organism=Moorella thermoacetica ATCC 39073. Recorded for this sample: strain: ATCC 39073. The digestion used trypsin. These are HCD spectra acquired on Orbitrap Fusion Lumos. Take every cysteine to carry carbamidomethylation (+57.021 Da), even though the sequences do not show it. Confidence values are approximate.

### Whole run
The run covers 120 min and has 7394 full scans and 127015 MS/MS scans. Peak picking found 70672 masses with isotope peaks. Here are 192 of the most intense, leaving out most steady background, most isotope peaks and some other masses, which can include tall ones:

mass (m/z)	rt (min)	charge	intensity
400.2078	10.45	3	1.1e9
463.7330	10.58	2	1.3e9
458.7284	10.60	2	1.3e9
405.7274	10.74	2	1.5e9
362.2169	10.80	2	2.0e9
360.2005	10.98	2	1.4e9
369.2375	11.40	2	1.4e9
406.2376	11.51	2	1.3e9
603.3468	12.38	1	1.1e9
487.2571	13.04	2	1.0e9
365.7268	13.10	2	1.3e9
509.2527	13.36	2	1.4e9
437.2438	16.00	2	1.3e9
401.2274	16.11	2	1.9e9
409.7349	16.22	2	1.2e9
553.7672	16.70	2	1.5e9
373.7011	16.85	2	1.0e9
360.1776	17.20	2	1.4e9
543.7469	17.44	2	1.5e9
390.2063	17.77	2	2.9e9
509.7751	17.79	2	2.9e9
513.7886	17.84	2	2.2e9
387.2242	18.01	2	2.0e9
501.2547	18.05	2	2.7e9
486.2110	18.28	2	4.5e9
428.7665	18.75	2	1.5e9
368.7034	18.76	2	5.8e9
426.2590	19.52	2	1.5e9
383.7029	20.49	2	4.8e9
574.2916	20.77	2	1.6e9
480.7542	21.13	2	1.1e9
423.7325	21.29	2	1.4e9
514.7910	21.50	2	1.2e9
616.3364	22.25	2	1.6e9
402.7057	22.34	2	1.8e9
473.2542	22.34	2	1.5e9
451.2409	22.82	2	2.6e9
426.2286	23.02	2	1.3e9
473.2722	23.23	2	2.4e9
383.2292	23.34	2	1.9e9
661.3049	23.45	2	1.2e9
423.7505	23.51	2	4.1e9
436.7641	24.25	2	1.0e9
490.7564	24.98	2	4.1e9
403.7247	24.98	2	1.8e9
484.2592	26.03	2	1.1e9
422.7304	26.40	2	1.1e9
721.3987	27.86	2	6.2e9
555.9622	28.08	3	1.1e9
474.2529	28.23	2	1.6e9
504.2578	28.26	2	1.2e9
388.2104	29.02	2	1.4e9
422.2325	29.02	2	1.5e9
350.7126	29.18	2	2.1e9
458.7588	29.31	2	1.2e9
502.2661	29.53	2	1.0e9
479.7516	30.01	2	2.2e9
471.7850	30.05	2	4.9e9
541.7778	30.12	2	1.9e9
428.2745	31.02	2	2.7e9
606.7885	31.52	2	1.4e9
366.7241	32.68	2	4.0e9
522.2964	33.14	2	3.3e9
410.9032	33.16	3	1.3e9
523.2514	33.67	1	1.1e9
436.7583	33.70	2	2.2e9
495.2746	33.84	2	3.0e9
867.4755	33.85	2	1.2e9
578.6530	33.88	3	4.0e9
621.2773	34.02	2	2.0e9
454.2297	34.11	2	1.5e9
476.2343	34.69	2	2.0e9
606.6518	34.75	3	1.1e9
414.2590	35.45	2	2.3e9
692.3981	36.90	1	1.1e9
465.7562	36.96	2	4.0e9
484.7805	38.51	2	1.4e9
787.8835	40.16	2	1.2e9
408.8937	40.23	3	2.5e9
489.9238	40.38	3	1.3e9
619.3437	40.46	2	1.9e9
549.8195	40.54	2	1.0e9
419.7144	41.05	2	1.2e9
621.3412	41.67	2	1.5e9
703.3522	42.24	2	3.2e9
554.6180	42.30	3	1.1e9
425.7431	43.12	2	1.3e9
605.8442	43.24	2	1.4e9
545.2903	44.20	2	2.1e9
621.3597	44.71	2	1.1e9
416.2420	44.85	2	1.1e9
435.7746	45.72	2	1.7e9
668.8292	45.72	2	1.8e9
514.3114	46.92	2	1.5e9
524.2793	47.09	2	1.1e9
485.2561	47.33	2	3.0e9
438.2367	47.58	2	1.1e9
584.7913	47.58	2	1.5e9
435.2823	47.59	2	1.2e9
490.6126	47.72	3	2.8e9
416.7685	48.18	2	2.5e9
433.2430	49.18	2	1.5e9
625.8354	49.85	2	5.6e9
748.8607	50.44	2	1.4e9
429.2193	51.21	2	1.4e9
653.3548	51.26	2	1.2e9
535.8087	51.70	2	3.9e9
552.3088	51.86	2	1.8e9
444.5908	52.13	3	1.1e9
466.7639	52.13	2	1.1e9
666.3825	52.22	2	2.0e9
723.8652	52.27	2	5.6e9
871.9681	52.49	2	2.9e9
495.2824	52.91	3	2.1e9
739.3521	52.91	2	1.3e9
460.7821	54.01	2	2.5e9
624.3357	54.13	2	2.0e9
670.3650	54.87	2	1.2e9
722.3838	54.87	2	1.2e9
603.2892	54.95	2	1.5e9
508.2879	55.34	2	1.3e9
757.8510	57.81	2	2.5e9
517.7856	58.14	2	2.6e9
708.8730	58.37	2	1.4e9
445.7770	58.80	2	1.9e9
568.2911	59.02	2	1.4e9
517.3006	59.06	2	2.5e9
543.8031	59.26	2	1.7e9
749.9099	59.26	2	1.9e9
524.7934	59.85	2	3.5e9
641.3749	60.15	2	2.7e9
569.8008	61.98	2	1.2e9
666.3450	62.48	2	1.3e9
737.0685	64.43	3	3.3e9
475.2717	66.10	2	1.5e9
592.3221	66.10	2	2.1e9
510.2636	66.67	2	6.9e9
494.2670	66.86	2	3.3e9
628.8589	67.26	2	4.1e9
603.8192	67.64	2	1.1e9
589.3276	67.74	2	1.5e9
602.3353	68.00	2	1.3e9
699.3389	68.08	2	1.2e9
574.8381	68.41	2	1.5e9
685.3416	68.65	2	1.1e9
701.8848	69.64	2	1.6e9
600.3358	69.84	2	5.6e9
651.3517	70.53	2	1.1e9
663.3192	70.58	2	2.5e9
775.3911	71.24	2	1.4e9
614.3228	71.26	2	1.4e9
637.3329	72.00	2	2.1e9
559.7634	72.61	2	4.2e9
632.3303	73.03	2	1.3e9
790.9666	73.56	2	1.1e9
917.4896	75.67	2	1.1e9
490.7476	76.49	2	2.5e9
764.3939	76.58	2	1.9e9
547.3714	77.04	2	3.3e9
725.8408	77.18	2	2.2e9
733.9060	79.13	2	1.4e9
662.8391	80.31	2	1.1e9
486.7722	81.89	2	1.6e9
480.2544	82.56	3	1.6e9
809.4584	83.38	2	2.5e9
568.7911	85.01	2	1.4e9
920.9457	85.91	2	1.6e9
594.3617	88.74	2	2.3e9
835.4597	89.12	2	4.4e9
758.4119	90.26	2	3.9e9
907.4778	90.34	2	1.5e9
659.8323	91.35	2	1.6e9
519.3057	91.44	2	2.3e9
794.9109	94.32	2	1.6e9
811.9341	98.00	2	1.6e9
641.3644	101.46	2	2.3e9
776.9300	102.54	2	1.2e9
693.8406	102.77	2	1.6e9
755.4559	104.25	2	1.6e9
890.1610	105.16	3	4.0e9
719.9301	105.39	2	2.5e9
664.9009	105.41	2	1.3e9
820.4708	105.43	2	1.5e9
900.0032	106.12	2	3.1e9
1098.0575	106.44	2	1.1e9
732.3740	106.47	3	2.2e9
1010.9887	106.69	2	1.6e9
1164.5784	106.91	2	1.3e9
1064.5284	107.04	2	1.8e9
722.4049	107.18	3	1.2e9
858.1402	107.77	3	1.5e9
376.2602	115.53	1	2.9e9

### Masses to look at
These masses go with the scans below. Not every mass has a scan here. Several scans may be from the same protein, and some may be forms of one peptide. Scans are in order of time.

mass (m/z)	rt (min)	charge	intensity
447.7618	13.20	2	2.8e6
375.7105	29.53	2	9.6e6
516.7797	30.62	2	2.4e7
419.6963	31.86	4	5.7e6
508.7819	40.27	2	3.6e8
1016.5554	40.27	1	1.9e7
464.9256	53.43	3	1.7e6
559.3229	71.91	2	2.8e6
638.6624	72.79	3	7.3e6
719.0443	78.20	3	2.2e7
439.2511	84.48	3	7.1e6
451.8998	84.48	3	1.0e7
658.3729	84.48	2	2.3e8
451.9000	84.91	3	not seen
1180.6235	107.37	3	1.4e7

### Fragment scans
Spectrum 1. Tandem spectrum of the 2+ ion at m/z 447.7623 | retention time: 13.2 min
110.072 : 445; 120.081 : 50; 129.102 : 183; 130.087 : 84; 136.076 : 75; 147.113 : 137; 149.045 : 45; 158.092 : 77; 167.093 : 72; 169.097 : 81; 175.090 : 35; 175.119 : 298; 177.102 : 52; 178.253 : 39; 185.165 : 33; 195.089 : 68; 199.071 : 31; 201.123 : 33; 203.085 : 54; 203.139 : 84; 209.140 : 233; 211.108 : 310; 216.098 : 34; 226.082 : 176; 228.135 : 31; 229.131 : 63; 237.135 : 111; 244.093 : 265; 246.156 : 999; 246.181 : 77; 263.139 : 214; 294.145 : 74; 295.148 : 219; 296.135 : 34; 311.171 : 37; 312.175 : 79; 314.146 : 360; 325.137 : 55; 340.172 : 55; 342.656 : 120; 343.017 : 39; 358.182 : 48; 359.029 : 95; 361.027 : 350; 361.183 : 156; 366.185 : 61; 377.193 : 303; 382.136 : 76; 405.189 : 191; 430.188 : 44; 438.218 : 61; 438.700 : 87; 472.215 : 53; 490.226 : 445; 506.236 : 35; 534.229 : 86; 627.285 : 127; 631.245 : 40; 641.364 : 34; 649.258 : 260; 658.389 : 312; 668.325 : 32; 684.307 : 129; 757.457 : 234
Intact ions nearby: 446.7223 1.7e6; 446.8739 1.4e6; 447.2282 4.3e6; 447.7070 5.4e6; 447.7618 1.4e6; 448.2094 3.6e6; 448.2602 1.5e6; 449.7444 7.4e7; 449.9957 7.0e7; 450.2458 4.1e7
Best candidate: HVQEIIR
ID confidence: very likely, 85%
Competing matches: n/a
From: Chemotaxis protein CheW (Moth_0741, Q2RKI0)
Fragment annotation:
| m/z | ion |
|---|---|
| 110.072 | immonium H |
| 158.092 | y1-NH3 |
| 175.119 | y1 |
| 209.140 | a2 |
| 237.135 | b2 |
| 641.364 | y5-NH3 |
| 658.389 | y5 |
| 757.457 | y6 |

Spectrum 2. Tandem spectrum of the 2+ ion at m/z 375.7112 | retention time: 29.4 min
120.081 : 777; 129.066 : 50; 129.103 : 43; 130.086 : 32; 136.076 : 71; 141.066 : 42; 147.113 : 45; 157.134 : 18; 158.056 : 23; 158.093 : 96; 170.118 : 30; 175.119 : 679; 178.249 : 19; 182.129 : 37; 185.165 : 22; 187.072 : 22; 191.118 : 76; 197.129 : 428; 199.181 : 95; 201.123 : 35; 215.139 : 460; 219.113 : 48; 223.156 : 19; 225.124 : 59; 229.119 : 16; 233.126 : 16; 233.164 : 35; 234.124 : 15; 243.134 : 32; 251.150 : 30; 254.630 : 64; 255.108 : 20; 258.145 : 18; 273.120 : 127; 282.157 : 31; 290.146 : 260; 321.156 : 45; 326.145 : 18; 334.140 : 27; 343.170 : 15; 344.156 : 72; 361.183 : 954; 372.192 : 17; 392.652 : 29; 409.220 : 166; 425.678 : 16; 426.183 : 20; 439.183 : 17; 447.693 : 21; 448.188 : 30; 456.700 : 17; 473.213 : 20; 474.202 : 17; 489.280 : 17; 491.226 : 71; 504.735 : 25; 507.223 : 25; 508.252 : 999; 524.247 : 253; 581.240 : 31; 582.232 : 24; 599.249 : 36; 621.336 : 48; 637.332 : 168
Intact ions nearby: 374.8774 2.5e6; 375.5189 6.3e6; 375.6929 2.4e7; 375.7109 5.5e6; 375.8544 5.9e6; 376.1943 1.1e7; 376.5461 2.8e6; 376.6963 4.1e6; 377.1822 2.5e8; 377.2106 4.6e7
Best candidate: unassigned

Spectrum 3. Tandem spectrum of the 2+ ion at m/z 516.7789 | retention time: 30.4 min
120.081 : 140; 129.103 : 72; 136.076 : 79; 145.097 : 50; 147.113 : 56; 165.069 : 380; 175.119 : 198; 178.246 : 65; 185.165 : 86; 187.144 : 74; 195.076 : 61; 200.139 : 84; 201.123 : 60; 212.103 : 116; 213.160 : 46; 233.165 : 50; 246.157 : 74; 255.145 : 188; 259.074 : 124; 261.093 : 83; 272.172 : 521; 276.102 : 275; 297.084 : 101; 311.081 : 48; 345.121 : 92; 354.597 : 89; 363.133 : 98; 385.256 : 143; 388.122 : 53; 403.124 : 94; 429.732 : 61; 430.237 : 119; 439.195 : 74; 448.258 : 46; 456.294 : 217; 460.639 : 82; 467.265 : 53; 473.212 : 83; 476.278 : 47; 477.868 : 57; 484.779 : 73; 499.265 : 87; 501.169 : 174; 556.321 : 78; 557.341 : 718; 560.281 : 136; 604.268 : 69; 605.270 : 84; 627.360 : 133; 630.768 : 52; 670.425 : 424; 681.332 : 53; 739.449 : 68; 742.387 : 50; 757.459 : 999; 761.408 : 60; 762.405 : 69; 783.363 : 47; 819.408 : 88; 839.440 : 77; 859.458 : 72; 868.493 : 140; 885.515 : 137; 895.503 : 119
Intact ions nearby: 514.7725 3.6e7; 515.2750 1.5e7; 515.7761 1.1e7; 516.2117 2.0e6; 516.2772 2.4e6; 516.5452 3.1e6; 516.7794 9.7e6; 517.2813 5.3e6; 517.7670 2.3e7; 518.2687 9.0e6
Best candidate: M[+15.9949]QSITAIPR
ID confidence: near certain, 99%
Competing matches: n/a
From: Chemotaxis protein CheW (Moth_0741, Q2RKI0)
Fragment annotation:
| m/z | ion |
|---|---|
| 175.119 | y1 |
| 201.123 | int(SI) |
| 212.103 | b2-CH4SO |
| 255.145 | y2-NH3 |
| 259.074 | b2-NH3 |
| 272.172 | y2 |
| 276.102 | b2 |
| 345.121 | b3-H2O |
| 363.133 | b3 |
| 385.256 | y3 |
| 456.294 | y4 |
| 484.779 | precursor-CH4SO++ |
| 557.341 | y5 |
| 670.425 | y6 |
| 739.449 | y7-H2O |
| 757.459 | y7 |
| 868.493 | y8-NH3 |
| 885.515 | y8 |

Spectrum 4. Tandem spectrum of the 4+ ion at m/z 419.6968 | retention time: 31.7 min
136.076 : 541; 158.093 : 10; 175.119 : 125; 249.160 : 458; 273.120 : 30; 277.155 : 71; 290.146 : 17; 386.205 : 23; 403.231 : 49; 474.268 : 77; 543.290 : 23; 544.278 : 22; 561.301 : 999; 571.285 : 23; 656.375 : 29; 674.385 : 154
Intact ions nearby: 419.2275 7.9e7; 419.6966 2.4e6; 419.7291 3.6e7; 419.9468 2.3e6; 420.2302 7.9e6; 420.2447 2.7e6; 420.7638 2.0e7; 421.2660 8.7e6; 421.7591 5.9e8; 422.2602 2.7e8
Best candidate: no reliable match

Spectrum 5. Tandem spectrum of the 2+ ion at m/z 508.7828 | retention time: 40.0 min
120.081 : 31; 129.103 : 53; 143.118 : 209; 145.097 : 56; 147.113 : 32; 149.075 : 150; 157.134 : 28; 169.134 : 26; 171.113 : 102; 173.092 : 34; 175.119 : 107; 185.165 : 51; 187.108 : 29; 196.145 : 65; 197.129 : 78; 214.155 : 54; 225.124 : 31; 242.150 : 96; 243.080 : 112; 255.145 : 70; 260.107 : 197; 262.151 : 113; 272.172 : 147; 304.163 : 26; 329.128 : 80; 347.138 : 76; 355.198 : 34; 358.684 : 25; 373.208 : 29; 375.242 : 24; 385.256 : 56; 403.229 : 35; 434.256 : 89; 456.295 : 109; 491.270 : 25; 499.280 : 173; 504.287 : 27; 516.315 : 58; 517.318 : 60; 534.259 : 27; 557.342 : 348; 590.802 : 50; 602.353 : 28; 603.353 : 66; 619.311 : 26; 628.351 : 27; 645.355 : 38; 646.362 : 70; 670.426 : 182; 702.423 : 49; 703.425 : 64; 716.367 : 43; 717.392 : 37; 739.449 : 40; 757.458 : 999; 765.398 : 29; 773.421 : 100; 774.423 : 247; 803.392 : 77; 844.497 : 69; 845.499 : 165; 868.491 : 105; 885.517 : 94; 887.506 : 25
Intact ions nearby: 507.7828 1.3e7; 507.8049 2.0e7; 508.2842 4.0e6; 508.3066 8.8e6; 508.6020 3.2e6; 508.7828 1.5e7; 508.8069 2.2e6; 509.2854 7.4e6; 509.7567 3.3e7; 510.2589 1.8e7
Against scan 3, the neutral mass is about 15.99 Da lighter. Shared peaks include that scan's y1, y2, y3, y4, y5, y6, y7 and y8. Moved by the same mass: scan 3's b2 to 260.107, b3 to 347.138.
Best candidate: MQSITAIPR
ID confidence: near certain, 99%
Competing matches: n/a
From: Chemotaxis protein CheW (Moth_0741, Q2RKI0)
Fragment annotation:
| m/z | ion |
|---|---|
| 145.097 | int(TA-CO) |
| 173.092 | int(TA) |
| 175.119 | y1 |
| 243.080 | b2-NH3 |
| 255.145 | y2-NH3 |
| 260.107 | b2 |
| 272.172 | y2 |
| 329.128 | b3-H2O |
| 347.138 | b3 |
| 373.208 | int(SITA) |
| 385.256 | y3 |
| 434.256 | y8-H2O++ |
| 456.295 | y4 |
| 557.342 | y5 |
| 670.426 | y6 |
| 739.449 | y7-H2O |
| 757.458 | y7 |
| 868.491 | y8-NH3 |
| 885.517 | y8 |
Further peaks fit a co-eluting peptide: QLGAELVER (2+, m/z 507.78): b2 242.150, y2 304.163, y3 403.229, y4 516.315, y5 645.355, y7 773.421

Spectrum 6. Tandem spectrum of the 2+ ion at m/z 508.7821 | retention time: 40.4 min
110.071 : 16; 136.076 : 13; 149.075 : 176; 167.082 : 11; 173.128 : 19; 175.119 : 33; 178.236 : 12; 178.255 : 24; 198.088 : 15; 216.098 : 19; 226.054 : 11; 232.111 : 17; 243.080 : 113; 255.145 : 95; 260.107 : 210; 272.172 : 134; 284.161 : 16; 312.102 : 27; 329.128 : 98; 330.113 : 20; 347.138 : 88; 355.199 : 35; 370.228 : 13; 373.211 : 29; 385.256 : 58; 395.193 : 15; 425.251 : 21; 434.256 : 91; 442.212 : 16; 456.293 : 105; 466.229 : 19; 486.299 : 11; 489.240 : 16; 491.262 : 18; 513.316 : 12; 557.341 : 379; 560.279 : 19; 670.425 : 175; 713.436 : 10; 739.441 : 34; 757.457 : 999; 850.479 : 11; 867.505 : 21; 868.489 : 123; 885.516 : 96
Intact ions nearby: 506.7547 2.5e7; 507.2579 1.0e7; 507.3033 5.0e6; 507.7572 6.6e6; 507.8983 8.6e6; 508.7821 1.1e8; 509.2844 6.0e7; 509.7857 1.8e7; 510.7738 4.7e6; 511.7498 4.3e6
The same precursor as scan 5 and at about the same time. The peaks in common include scan 5's y1, y2, y3, y4, y5, y6, y7 and y8.
Best candidate: MQSITAIPR
ID confidence: near certain, 99%
Competing matches: n/a
From: Chemotaxis protein CheW (Moth_0741, Q2RKI0)
Fragment annotation:
| m/z | ion |
|---|---|
| 175.119 | y1 |
| 198.088 | int(QS-H2O) |
| 216.098 | int(QS) |
| 232.111 | a2 |
| 243.080 | b2-NH3 |
| 255.145 | y2-NH3 |
| 260.107 | b2 |
| 272.172 | y2 |
| 329.128 | b3-H2O |
| 330.113 | b3-NH3 |
| 347.138 | b3 |
| 370.228 | y7-H2O++ |
| 373.211 | int(SITA) |
| 385.256 | y3 |
| 434.256 | y8-H2O++ |
| 442.212 | b4-H2O |
| 456.293 | y4 |
| 557.341 | y5 |
| 670.425 | y6 |
| 739.441 | y7-H2O |
| 757.457 | y7 |
| 867.505 | y8-H2O |
| 868.489 | y8-NH3 |
| 885.516 | y8 |

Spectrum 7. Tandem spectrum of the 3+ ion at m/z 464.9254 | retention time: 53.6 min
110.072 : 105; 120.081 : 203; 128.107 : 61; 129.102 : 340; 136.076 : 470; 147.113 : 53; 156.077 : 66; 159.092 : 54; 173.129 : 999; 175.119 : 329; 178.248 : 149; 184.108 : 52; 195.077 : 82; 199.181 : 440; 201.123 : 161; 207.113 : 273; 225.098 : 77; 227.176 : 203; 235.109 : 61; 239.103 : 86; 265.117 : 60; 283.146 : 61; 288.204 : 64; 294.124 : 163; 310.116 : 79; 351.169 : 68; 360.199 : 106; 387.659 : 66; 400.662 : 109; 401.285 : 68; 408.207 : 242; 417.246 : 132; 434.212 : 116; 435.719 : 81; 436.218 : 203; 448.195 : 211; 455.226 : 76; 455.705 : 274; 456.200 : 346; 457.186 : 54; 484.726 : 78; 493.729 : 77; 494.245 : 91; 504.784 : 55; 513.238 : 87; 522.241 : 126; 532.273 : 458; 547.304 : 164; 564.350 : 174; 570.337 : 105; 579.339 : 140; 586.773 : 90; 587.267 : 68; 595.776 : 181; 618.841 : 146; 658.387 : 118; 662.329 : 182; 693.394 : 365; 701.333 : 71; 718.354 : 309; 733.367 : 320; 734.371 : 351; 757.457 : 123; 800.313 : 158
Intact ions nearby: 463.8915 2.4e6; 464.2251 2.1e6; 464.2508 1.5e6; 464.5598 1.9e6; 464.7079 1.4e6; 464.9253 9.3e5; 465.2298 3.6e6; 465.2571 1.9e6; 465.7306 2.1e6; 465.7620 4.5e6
Against scan 1, this peptide measures about 498.24 Da heavier. Shared peaks include scan 1's y1, y5 and y6.
Best candidate: GVDINHVQEIIR
ID confidence: very likely, 90%
Competing matches: n/a
From: Chemotaxis protein CheW (Moth_0741, Q2RKI0)
Fragment annotation:
| m/z | ion |
|---|---|
| 110.072 | immonium H |
| 129.102 | a2 |
| 175.119 | y1 |
| 288.204 | y2 |
| 401.285 | y3 |
| 504.784 | y8++ |
| 618.841 | y10++ |
| 658.387 | y5 |
| 718.354 | b7-NH3 |
| 757.457 | y6 |

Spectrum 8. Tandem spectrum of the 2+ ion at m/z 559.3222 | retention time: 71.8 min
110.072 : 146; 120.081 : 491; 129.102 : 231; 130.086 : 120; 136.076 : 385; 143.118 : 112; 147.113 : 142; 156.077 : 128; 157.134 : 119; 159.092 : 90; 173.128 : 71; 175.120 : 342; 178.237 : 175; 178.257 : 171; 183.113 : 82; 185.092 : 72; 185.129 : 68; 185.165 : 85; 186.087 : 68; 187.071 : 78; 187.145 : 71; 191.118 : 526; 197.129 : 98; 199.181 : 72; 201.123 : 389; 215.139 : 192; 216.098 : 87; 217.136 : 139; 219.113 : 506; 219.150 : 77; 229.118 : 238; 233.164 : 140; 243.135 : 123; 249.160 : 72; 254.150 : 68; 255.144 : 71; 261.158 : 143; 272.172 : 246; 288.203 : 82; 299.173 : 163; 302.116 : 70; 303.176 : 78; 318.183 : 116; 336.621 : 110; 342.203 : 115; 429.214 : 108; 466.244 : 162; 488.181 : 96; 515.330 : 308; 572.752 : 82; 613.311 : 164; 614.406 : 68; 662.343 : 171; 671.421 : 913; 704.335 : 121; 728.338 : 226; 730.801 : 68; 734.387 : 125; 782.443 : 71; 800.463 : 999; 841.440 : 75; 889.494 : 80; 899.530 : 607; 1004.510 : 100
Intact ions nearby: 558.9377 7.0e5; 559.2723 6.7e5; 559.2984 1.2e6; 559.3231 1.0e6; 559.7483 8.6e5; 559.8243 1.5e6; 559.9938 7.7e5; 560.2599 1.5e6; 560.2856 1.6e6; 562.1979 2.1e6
Best candidate: AFVEGVINLR
ID confidence: near certain, 99%
Competing matches: n/a
From: Chemotaxis protein CheW (Moth_0741, Q2RKI0)
Fragment annotation:
| m/z | ion |
|---|---|
| 120.081 | immonium F |
| 175.120 | y1 |
| 187.071 | int(EG) |
| 191.118 | a2 |
| 201.123 | int(VE-CO) |
| 219.113 | b2 |
| 229.118 | int(VE) |
| 288.203 | y2 |
| 318.183 | b3 |
| 429.214 | b4-H2O |
| 515.330 | y4 |
| 671.421 | y6 |
| 800.463 | y7 |
| 899.530 | y8 |

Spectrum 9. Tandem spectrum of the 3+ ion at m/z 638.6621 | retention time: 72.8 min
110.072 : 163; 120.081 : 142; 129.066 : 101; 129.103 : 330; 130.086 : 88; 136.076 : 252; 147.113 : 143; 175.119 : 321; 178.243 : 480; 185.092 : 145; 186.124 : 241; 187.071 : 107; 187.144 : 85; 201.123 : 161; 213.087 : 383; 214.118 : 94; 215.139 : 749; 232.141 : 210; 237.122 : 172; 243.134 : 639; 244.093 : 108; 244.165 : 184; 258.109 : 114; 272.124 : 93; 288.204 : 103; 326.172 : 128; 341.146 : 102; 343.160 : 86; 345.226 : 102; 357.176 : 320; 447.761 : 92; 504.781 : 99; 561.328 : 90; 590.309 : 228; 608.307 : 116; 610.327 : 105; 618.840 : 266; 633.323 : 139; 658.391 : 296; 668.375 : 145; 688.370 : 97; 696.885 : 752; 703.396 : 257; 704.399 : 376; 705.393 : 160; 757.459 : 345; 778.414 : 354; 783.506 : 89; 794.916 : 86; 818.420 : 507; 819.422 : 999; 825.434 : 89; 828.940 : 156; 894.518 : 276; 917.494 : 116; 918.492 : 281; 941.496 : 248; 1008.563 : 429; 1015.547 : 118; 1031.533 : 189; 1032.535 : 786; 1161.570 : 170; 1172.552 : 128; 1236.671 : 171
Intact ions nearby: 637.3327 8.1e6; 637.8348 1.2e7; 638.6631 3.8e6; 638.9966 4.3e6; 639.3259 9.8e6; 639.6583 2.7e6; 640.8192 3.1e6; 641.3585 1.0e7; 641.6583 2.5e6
Against scan 7, this peptide measures about 521.21 Da heavier. The peaks in common include that scan's y1, y2, y5, y6, y8++ and y10++.
Best candidate: AGETYGVDINHVQEIIR
ID confidence: near certain, 99%
Competing matches: n/a
From: Chemotaxis protein CheW (Moth_0741, Q2RKI0)
Fragment annotation:
| m/z | ion |
|---|---|
| 110.072 | immonium H |
| 129.066 | b2 |
| 136.076 | immonium Y |
| 175.119 | y1 |
| 258.109 | b3 |
| 272.124 | int(GVD) |
| 288.204 | y2 |
| 341.146 | b4-H2O |
| 343.160 | int(DIN) |
| 357.176 | int(VQE) |
| 447.761 | y7++ |
| 504.781 | y8++ |
| 561.328 | y9++ |
| 610.327 | y10-NH3++ |
| 618.840 | y10++ |
| 658.391 | y5 |
| 668.375 | y11++ |
| 688.370 | y12-NH3++ |
| 696.885 | y12++ |
| 757.459 | y6 |
| 778.414 | y13++ |
| 828.940 | y14++ |
| 894.518 | y7 |
| 1008.563 | y8 |
| 1236.671 | y10 |

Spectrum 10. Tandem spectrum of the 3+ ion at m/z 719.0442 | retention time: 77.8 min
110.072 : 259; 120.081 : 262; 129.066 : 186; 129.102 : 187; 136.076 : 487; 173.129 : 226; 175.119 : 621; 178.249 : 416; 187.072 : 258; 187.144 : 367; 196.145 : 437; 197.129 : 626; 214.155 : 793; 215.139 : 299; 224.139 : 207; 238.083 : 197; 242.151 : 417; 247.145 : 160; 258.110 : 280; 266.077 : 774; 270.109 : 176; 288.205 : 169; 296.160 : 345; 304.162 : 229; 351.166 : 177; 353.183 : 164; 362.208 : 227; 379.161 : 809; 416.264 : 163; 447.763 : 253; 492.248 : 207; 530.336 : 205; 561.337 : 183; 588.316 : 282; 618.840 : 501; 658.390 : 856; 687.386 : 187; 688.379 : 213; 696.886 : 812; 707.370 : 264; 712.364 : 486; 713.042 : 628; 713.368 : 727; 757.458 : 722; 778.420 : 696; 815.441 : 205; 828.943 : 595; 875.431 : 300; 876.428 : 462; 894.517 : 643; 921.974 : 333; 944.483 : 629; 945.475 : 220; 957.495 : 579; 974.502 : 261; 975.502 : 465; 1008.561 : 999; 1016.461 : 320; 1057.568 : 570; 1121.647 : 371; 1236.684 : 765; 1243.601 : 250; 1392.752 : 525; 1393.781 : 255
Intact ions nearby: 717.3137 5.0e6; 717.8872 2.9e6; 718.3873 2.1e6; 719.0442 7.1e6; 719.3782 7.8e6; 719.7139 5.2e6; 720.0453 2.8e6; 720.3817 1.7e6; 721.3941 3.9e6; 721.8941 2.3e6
Compared with scan 9, this peptide measures about 241.15 Da heavier. Recurring here: scan 9's y7, y7++, y8, y10, y10++, y12++, y13++ and y14++.
Best candidate: QLAGETYGVDINHVQEIIR
ID confidence: near certain, 99%
Competing matches: n/a
From: Chemotaxis protein CheW (Moth_0741, Q2RKI0)
Fragment annotation:
| m/z | ion |
|---|---|
| 110.072 | immonium H |
| 129.066 | int(AG) |
| 136.076 | immonium Y |
| 175.119 | y1 |
| 187.072 | int(GE) |
| 214.155 | a2 |
| 224.139 | b2-H2O |
| 242.151 | b2 |
| 258.110 | int(QE) |
| 288.205 | y2 |
| 296.160 | b3-NH3 |
| 353.183 | b4-NH3 |
| 447.763 | y7++ |
| 530.336 | y4 |
| 618.840 | y10++ |
| 658.390 | y5 |
| 688.379 | y12-NH3++ |
| 696.886 | y12++ |
| 713.042 | precursor-H2O+++ |
| 713.368 | precursor-NH3+++ |
| 757.458 | y6 |
| 778.420 | y13++ |
| 828.943 | y14++ |
| 894.517 | y7 |
| 921.974 | y16++ |
| 957.495 | y17++ |
| 1008.561 | y8 |
| 1121.647 | y9 |
| 1236.684 | y10 |
| 1243.601 | b12-H2O |
| 1392.752 | y12 |

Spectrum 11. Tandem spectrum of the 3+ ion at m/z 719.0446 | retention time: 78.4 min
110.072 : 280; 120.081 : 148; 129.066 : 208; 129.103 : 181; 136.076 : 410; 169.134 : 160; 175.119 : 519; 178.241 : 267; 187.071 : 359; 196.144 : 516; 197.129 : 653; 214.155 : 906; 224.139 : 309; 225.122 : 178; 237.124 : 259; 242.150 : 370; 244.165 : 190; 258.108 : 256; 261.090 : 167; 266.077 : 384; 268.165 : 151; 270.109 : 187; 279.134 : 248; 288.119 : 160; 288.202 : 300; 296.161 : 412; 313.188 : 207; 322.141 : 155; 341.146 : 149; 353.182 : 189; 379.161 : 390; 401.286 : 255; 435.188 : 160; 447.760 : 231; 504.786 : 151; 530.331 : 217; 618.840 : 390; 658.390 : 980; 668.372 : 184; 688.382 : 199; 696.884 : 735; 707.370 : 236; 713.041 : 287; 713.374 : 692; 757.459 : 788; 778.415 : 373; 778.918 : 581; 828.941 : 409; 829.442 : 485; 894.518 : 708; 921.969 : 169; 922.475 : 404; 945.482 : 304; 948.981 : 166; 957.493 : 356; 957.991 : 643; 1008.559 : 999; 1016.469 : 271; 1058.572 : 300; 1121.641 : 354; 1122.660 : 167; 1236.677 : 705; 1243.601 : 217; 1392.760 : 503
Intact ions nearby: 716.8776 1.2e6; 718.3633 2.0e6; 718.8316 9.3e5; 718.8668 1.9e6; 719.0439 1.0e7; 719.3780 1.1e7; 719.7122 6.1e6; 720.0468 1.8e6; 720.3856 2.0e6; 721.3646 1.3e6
Same precursor as scan 10. Shared peaks include scan 10's y10, y10++, y12, y12++, y13++, y14++, y16++ and y17++.
Best candidate: QLAGETYGVDINHVQEIIR
ID confidence: near certain, 99%
Competing matches: n/a
From: Chemotaxis protein CheW (Moth_0741, Q2RKI0)
Fragment annotation:
| m/z | ion |
|---|---|
| 110.072 | immonium H |
| 129.066 | int(AG) |
| 136.076 | immonium Y |
| 175.119 | y1 |
| 187.071 | int(GE) |
| 214.155 | a2 |
| 224.139 | b2-H2O |
| 225.122 | b2-NH3 |
| 242.150 | b2 |
| 258.108 | int(QE) |
| 270.109 | int(GET-H2O) |
| 288.119 | int(GET) |
| 288.202 | y2 |
| 296.161 | b3-NH3 |
| 313.188 | b3 |
| 322.141 | int(TYG) |
| 353.182 | b4-NH3 |
| 401.286 | y3 |
| 435.188 | int(YGVD) |
| 447.760 | y7++ |
| 504.786 | y8++ |
| 530.331 | y4 |
| 618.840 | y10++ |
| 658.390 | y5 |
| 668.372 | y11++ |
| 696.884 | y12++ |
| 713.041 | precursor-H2O+++ |
| 713.374 | precursor-NH3+++ |
| 757.459 | y6 |
| 778.415 | y13++ |
| 778.918 | y13++ 13C |
| 828.941 | y14++ |
| 829.442 | y14++ 13C |
| 894.518 | y7 |
| 921.969 | y16++ |
| 948.981 | y17-NH3++ |
| 957.493 | y17++ |
| 957.991 | y17++ 13C |
| 1008.559 | y8 |
| 1016.469 | b10-H2O |
| 1121.641 | y9 |
| 1236.677 | y10 |
| 1243.601 | b12-H2O |
| 1392.760 | y12 |

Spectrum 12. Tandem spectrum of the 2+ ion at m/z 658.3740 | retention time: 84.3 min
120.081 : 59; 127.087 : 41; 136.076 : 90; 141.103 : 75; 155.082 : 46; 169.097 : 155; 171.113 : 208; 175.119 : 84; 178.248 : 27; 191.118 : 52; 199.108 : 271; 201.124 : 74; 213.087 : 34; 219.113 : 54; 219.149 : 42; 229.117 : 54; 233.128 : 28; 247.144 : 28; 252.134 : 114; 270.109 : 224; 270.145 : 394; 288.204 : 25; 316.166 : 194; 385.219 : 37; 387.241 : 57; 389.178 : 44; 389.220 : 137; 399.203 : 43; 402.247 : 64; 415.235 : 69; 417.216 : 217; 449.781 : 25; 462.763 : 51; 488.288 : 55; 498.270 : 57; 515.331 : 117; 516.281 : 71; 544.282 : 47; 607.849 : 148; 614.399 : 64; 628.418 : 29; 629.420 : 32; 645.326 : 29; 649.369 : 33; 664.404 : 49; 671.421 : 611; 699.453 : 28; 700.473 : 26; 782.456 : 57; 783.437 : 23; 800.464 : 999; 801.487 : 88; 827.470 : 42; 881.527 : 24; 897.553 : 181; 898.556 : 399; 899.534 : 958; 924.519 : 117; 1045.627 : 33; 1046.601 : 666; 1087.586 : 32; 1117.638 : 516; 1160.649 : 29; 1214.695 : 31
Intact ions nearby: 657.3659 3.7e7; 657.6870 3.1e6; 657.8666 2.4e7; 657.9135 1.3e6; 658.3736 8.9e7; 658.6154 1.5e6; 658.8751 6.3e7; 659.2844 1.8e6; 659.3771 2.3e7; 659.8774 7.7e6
Against scan 8, this peptide measures about 198.10 Da heavier. The peaks in common include that scan's y1, y2, y4, y6, y7 and y8. Moved by the same mass: that scan's b2 to 417.216 (b4 here), b3 to 516.281 (b5 here).
Best candidate: TPAFVEGVINLR
ID confidence: near certain, 99%
Competing matches: n/a
From: Chemotaxis protein CheW (Moth_0741, Q2RKI0)
Fragment annotation:
| m/z | ion |
|---|---|
| 120.081 | immonium F |
| 141.103 | int(PA-CO) |
| 169.097 | int(PA) |
| 171.113 | a2 |
| 175.119 | y1 |
| 191.118 | int(AF-CO) |
| 199.108 | b2 |
| 201.124 | int(VE-CO) |
| 219.113 | int(AF) |
| 219.149 | int(FV-CO) |
| 229.117 | int(VE) |
| 247.144 | int(FV) |
| 252.134 | b3-H2O |
| 270.145 | b3 |
| 288.204 | y2 |
| 316.166 | int(PAF) |
| 385.219 | y3-NH3 |
| 389.220 | a4 |
| 399.203 | b4-H2O |
| 402.247 | y3 |
| 415.235 | int(PAFV) |
| 417.216 | b4 |
| 488.288 | a5 |
| 498.270 | b5-H2O |
| 515.331 | y4 |
| 516.281 | b5 |
| 544.282 | int(PAFVE) |
| 607.849 | y11++ |
| 614.399 | y5 |
| 645.326 | b6 |
| 649.369 | precursor-H2O++ |
| 671.421 | y6 |
| 782.456 | y7-H2O |
| 783.437 | y7-NH3 |
| 800.464 | y7 |
| 881.527 | y8-H2O |
| 899.534 | y8 |
| 1046.601 | y9 |
| 1117.638 | y10 |
| 1214.695 | y11 |
Further peaks fit a co-eluting peptide: GPDFPTAGLIIGR (2+, m/z 657.36): b2 155.082, b3 270.109, y6 628.418, y7 699.453, y9 897.553

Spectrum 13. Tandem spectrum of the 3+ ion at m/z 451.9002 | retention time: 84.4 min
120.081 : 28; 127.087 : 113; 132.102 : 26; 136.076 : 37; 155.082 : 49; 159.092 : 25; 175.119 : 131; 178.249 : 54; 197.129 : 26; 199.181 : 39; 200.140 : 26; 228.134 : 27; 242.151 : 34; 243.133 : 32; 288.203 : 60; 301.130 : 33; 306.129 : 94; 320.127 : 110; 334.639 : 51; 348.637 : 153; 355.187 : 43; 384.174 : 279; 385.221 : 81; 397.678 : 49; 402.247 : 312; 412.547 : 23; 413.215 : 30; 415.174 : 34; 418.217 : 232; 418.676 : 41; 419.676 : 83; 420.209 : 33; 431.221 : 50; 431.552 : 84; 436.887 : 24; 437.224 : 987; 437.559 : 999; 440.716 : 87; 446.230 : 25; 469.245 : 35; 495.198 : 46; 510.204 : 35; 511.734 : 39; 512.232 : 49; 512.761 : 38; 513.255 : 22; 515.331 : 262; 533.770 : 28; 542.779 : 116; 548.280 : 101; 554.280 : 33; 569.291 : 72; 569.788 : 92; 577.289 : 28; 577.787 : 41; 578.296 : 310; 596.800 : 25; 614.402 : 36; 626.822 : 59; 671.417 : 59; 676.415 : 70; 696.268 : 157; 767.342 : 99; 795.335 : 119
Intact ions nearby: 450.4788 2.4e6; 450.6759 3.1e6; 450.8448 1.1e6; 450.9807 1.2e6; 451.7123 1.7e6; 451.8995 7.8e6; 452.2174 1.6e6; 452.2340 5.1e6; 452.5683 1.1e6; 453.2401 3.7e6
Compared with scan 12, this peptide measures about 37.95 Da heavier. Shared peaks include scan 12's y1, y2, y3, y4, y5 and y6. Shifted by that mass, divided by the ion's charge: that scan's y11++ to 626.822.
Best candidate: TPAFVEGVINLR, carrying a calcium ion in place of two protons (+37.947 Da) at an undetermined site
ID confidence: very likely, 90%
Competing matches: n/a
From: Chemotaxis protein CheW (Moth_0741, Q2RKI0)
Fragment annotation:
| m/z | ion |
|---|---|
| 120.081 | immonium F |
| 175.119 | y1 |
| 242.151 | a3 |
| 288.203 | y2 |
| 385.221 | y3-NH3 |
| 402.247 | y3 |
| 418.217 | y11+++ |
| 446.230 | precursor-NH3+++ |
| 469.245 | y8++ |
| 515.331 | y4 |
| 533.770 | y9-H2O++ |
| 542.779 | y9++ |
| 569.291 | y10-H2O++ |
| 569.788 | y10-NH3++ |
| 578.296 | y10++ |
| 614.402 | y5 |
| 626.822 | y11++ |
| 671.417 | y6 |

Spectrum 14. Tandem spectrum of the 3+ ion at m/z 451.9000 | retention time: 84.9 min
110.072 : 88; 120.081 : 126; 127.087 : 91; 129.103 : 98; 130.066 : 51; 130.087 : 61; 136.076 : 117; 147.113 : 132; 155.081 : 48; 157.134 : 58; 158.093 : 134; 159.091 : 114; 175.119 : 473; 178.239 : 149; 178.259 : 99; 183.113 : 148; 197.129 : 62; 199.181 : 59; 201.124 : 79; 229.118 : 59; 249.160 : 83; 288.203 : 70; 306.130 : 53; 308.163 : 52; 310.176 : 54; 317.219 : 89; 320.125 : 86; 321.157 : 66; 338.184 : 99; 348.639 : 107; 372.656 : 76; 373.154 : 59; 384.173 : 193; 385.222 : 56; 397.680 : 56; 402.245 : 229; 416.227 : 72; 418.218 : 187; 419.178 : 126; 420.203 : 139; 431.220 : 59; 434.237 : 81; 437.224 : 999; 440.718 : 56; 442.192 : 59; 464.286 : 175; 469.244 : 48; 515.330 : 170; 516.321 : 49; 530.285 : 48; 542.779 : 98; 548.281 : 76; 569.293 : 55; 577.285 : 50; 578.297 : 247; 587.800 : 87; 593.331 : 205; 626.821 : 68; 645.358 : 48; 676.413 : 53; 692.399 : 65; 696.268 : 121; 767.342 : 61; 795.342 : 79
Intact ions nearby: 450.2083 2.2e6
Same precursor as scan 13 and at about the same time. Recurring here: scan 13's y2, y3, y4, y8++, y9++, y10++, y11++ and y11+++.
Best candidate: TPAFVEGVINLR, carrying a calcium ion in place of two protons (+37.947 Da) at an undetermined site
ID confidence: very likely, 90%
Competing matches: n/a
From: Chemotaxis protein CheW (Moth_0741, Q2RKI0)
Fragment annotation:
| m/z | ion |
|---|---|
| 120.081 | immonium F |
| 158.093 | y1-NH3 |
| 175.119 | y1 |
| 288.203 | y2 |
| 385.222 | y3-NH3 |
| 402.245 | y3 |
| 418.218 | y11+++ |
| 469.244 | y8++ |
| 515.330 | y4 |
| 542.779 | y9++ |
| 569.293 | y10-H2O++ |
| 578.297 | y10++ |
| 626.821 | y11++ |

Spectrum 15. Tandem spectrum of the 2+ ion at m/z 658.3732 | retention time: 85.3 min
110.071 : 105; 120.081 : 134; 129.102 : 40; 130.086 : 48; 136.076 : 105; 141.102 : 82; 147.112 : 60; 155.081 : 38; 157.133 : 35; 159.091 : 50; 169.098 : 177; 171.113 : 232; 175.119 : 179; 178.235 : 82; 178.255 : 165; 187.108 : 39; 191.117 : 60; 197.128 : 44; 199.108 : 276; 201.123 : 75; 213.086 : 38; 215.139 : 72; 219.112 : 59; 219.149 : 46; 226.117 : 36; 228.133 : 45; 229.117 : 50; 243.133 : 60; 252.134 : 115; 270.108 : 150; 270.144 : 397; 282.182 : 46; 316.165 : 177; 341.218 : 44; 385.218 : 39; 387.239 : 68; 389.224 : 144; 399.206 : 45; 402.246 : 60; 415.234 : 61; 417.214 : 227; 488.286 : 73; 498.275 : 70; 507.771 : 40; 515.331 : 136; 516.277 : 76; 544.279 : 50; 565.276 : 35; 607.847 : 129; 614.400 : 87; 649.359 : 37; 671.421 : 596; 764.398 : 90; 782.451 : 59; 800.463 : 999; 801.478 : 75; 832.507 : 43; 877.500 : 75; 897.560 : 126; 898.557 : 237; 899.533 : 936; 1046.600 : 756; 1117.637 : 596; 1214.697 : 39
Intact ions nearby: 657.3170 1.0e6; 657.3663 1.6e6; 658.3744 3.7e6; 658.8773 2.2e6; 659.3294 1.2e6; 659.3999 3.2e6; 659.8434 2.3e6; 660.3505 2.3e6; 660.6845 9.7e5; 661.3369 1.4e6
The same precursor as scan 12. Recurring here: scan 12's y5, y6, y7, y8, y9, y10, y11 and y11++.
Best candidate: TPAFVEGVINLR
ID confidence: near certain, 99%
Competing matches: n/a
From: Chemotaxis protein CheW (Moth_0741, Q2RKI0)
Fragment annotation:
| m/z | ion |
|---|---|
| 120.081 | immonium F |
| 141.102 | int(PA-CO) |
| 169.098 | int(PA) |
| 171.113 | a2 |
| 175.119 | y1 |
| 191.117 | int(AF-CO) |
| 199.108 | b2 |
| 201.123 | int(VE-CO) |
| 219.112 | int(AF) |
| 228.133 | int(IN) |
| 229.117 | int(VE) |
| 252.134 | b3-H2O |
| 270.144 | b3 |
| 316.165 | int(PAF) |
| 341.218 | int(INL) |
| 385.218 | y3-NH3 |
| 399.206 | b4-H2O |
| 402.246 | y3 |
| 415.234 | int(PAFV) |
| 417.214 | b4 |
| 488.286 | a5 |
| 498.275 | b5-H2O |
| 515.331 | y4 |
| 516.277 | b5 |
| 544.279 | int(PAFVE) |
| 607.847 | y11++ |
| 614.400 | y5 |
| 671.421 | y6 |
| 782.451 | y7-H2O |
| 800.463 | y7 |
| 899.533 | y8 |
| 1046.600 | y9 |
| 1117.637 | y10 |
| 1214.697 | y11 |

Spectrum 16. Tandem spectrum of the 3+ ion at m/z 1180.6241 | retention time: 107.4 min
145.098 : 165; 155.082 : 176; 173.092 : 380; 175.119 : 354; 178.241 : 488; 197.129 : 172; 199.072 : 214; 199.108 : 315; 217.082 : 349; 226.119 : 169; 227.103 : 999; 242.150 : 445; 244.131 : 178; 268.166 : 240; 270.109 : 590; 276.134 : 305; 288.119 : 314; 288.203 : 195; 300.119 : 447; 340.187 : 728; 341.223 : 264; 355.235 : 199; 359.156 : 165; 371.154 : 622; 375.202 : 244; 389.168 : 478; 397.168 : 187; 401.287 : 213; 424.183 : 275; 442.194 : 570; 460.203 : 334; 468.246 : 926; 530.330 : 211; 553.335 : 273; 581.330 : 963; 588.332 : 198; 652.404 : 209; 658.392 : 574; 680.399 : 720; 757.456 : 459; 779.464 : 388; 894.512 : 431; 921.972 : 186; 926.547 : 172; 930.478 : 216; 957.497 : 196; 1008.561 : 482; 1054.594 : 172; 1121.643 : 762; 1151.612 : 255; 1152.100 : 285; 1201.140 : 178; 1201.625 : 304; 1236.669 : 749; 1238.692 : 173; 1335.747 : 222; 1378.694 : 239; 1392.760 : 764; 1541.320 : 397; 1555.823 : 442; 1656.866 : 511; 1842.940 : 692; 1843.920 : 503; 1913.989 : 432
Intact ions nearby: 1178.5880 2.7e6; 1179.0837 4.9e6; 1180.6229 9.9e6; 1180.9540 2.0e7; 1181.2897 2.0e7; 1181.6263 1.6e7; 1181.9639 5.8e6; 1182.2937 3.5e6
Relative to scan 11, the neutral mass is about 1384.74 Da heavier. Shared peaks include that scan's y6, y7, y8, y9, y10, y12, y16++ and y17++.
Best candidate: ATDTAPEIQLVVFQLAGETYGVDINHVQEIIR
ID confidence: near certain, 99%
Competing matches: n/a
From: Chemotaxis protein CheW (Moth_0741, Q2RKI0)
Fragment annotation:
| m/z | ion |
|---|---|
| 145.098 | a2 |
| 155.082 | b2-H2O |
| 173.092 | b2 |
| 175.119 | y1 |
| 199.072 | int(TD-H2O) |
| 199.108 | int(PE-CO) |
| 217.082 | int(TD) |
| 227.103 | int(PE) |
| 242.150 | int(IQ) |
| 270.109 | b3-H2O |
| 276.134 | int(FQ) |
| 288.119 | b3 |
| 288.203 | y2 |
| 340.187 | int(PEI) |
| 355.235 | int(IQL) |
| 359.156 | int(AGET) |
| 371.154 | b4-H2O |
| 375.202 | int(VFQ) |
| 389.168 | b4 |
| 401.287 | y3 |
| 442.194 | b5-H2O |
| 460.203 | b5 |
| 468.246 | int(PEIQ) |
| 530.330 | y4 |
| 581.330 | int(PEIQL) |
| 658.392 | y5 |
| 680.399 | int(PEIQLV) |
| 757.456 | y6 |
| 894.512 | y7 |
| 921.972 | y16++ |
| 957.497 | y17++ |
| 1008.561 | y8 |
| 1121.643 | y9 |
| 1201.140 | y21++ |
| 1236.669 | y10 |
| 1335.747 | y11 |
| 1392.760 | y12 |
| 1555.823 | y13 |
| 1656.866 | y14 |
| 1842.940 | y16 |
| 1913.989 | y17 |

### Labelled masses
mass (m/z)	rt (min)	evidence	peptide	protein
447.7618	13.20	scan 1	HVQEIIR	Chemotaxis protein CheW (Q2RKI0)
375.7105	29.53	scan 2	unknown	-
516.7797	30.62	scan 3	M[+15.9949]QSITAIPR	Chemotaxis protein CheW (Q2RKI0)
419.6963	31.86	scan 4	unknown	-
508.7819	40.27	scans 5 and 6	MQSITAIPR	Chemotaxis protein CheW (Q2RKI0)
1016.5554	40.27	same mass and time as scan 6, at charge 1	MQSITAIPR	Chemotaxis protein CheW (Q2RKI0)
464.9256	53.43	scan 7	GVDINHVQEIIR	Chemotaxis protein CheW (Q2RKI0)
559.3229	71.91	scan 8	AFVEGVINLR	Chemotaxis protein CheW (Q2RKI0)
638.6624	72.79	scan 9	AGETYGVDINHVQEIIR	Chemotaxis protein CheW (Q2RKI0)
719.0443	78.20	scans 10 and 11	QLAGETYGVDINHVQEIIR	Chemotaxis protein CheW (Q2RKI0)
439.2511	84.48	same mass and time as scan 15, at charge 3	TPAFVEGVINLR	Chemotaxis protein CheW (Q2RKI0)
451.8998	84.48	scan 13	TPAFVEGVINLR with a calcium ion in place of two protons (+37.947 Da) (unlocalised)	Chemotaxis protein CheW (Q2RKI0)
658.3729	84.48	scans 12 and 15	TPAFVEGVINLR	Chemotaxis protein CheW (Q2RKI0)
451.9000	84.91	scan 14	TPAFVEGVINLR with a calcium ion in place of two protons (+37.947 Da) (unlocalised)	Chemotaxis protein CheW (Q2RKI0)
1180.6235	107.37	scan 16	ATDTAPEIQLVVFQLAGETYGVDINHVQEIIR	Chemotaxis protein CheW (Q2RKI0)

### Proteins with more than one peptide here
- Scans 1, 3, 5, 6, 7, 8, 9, 10, 11, 12, 13, 14, 15 and 16: 8 peptides of Chemotaxis protein CheW (Moth_0741, Q2RKI0). These scans cover residues 2-54 of its 162 residues.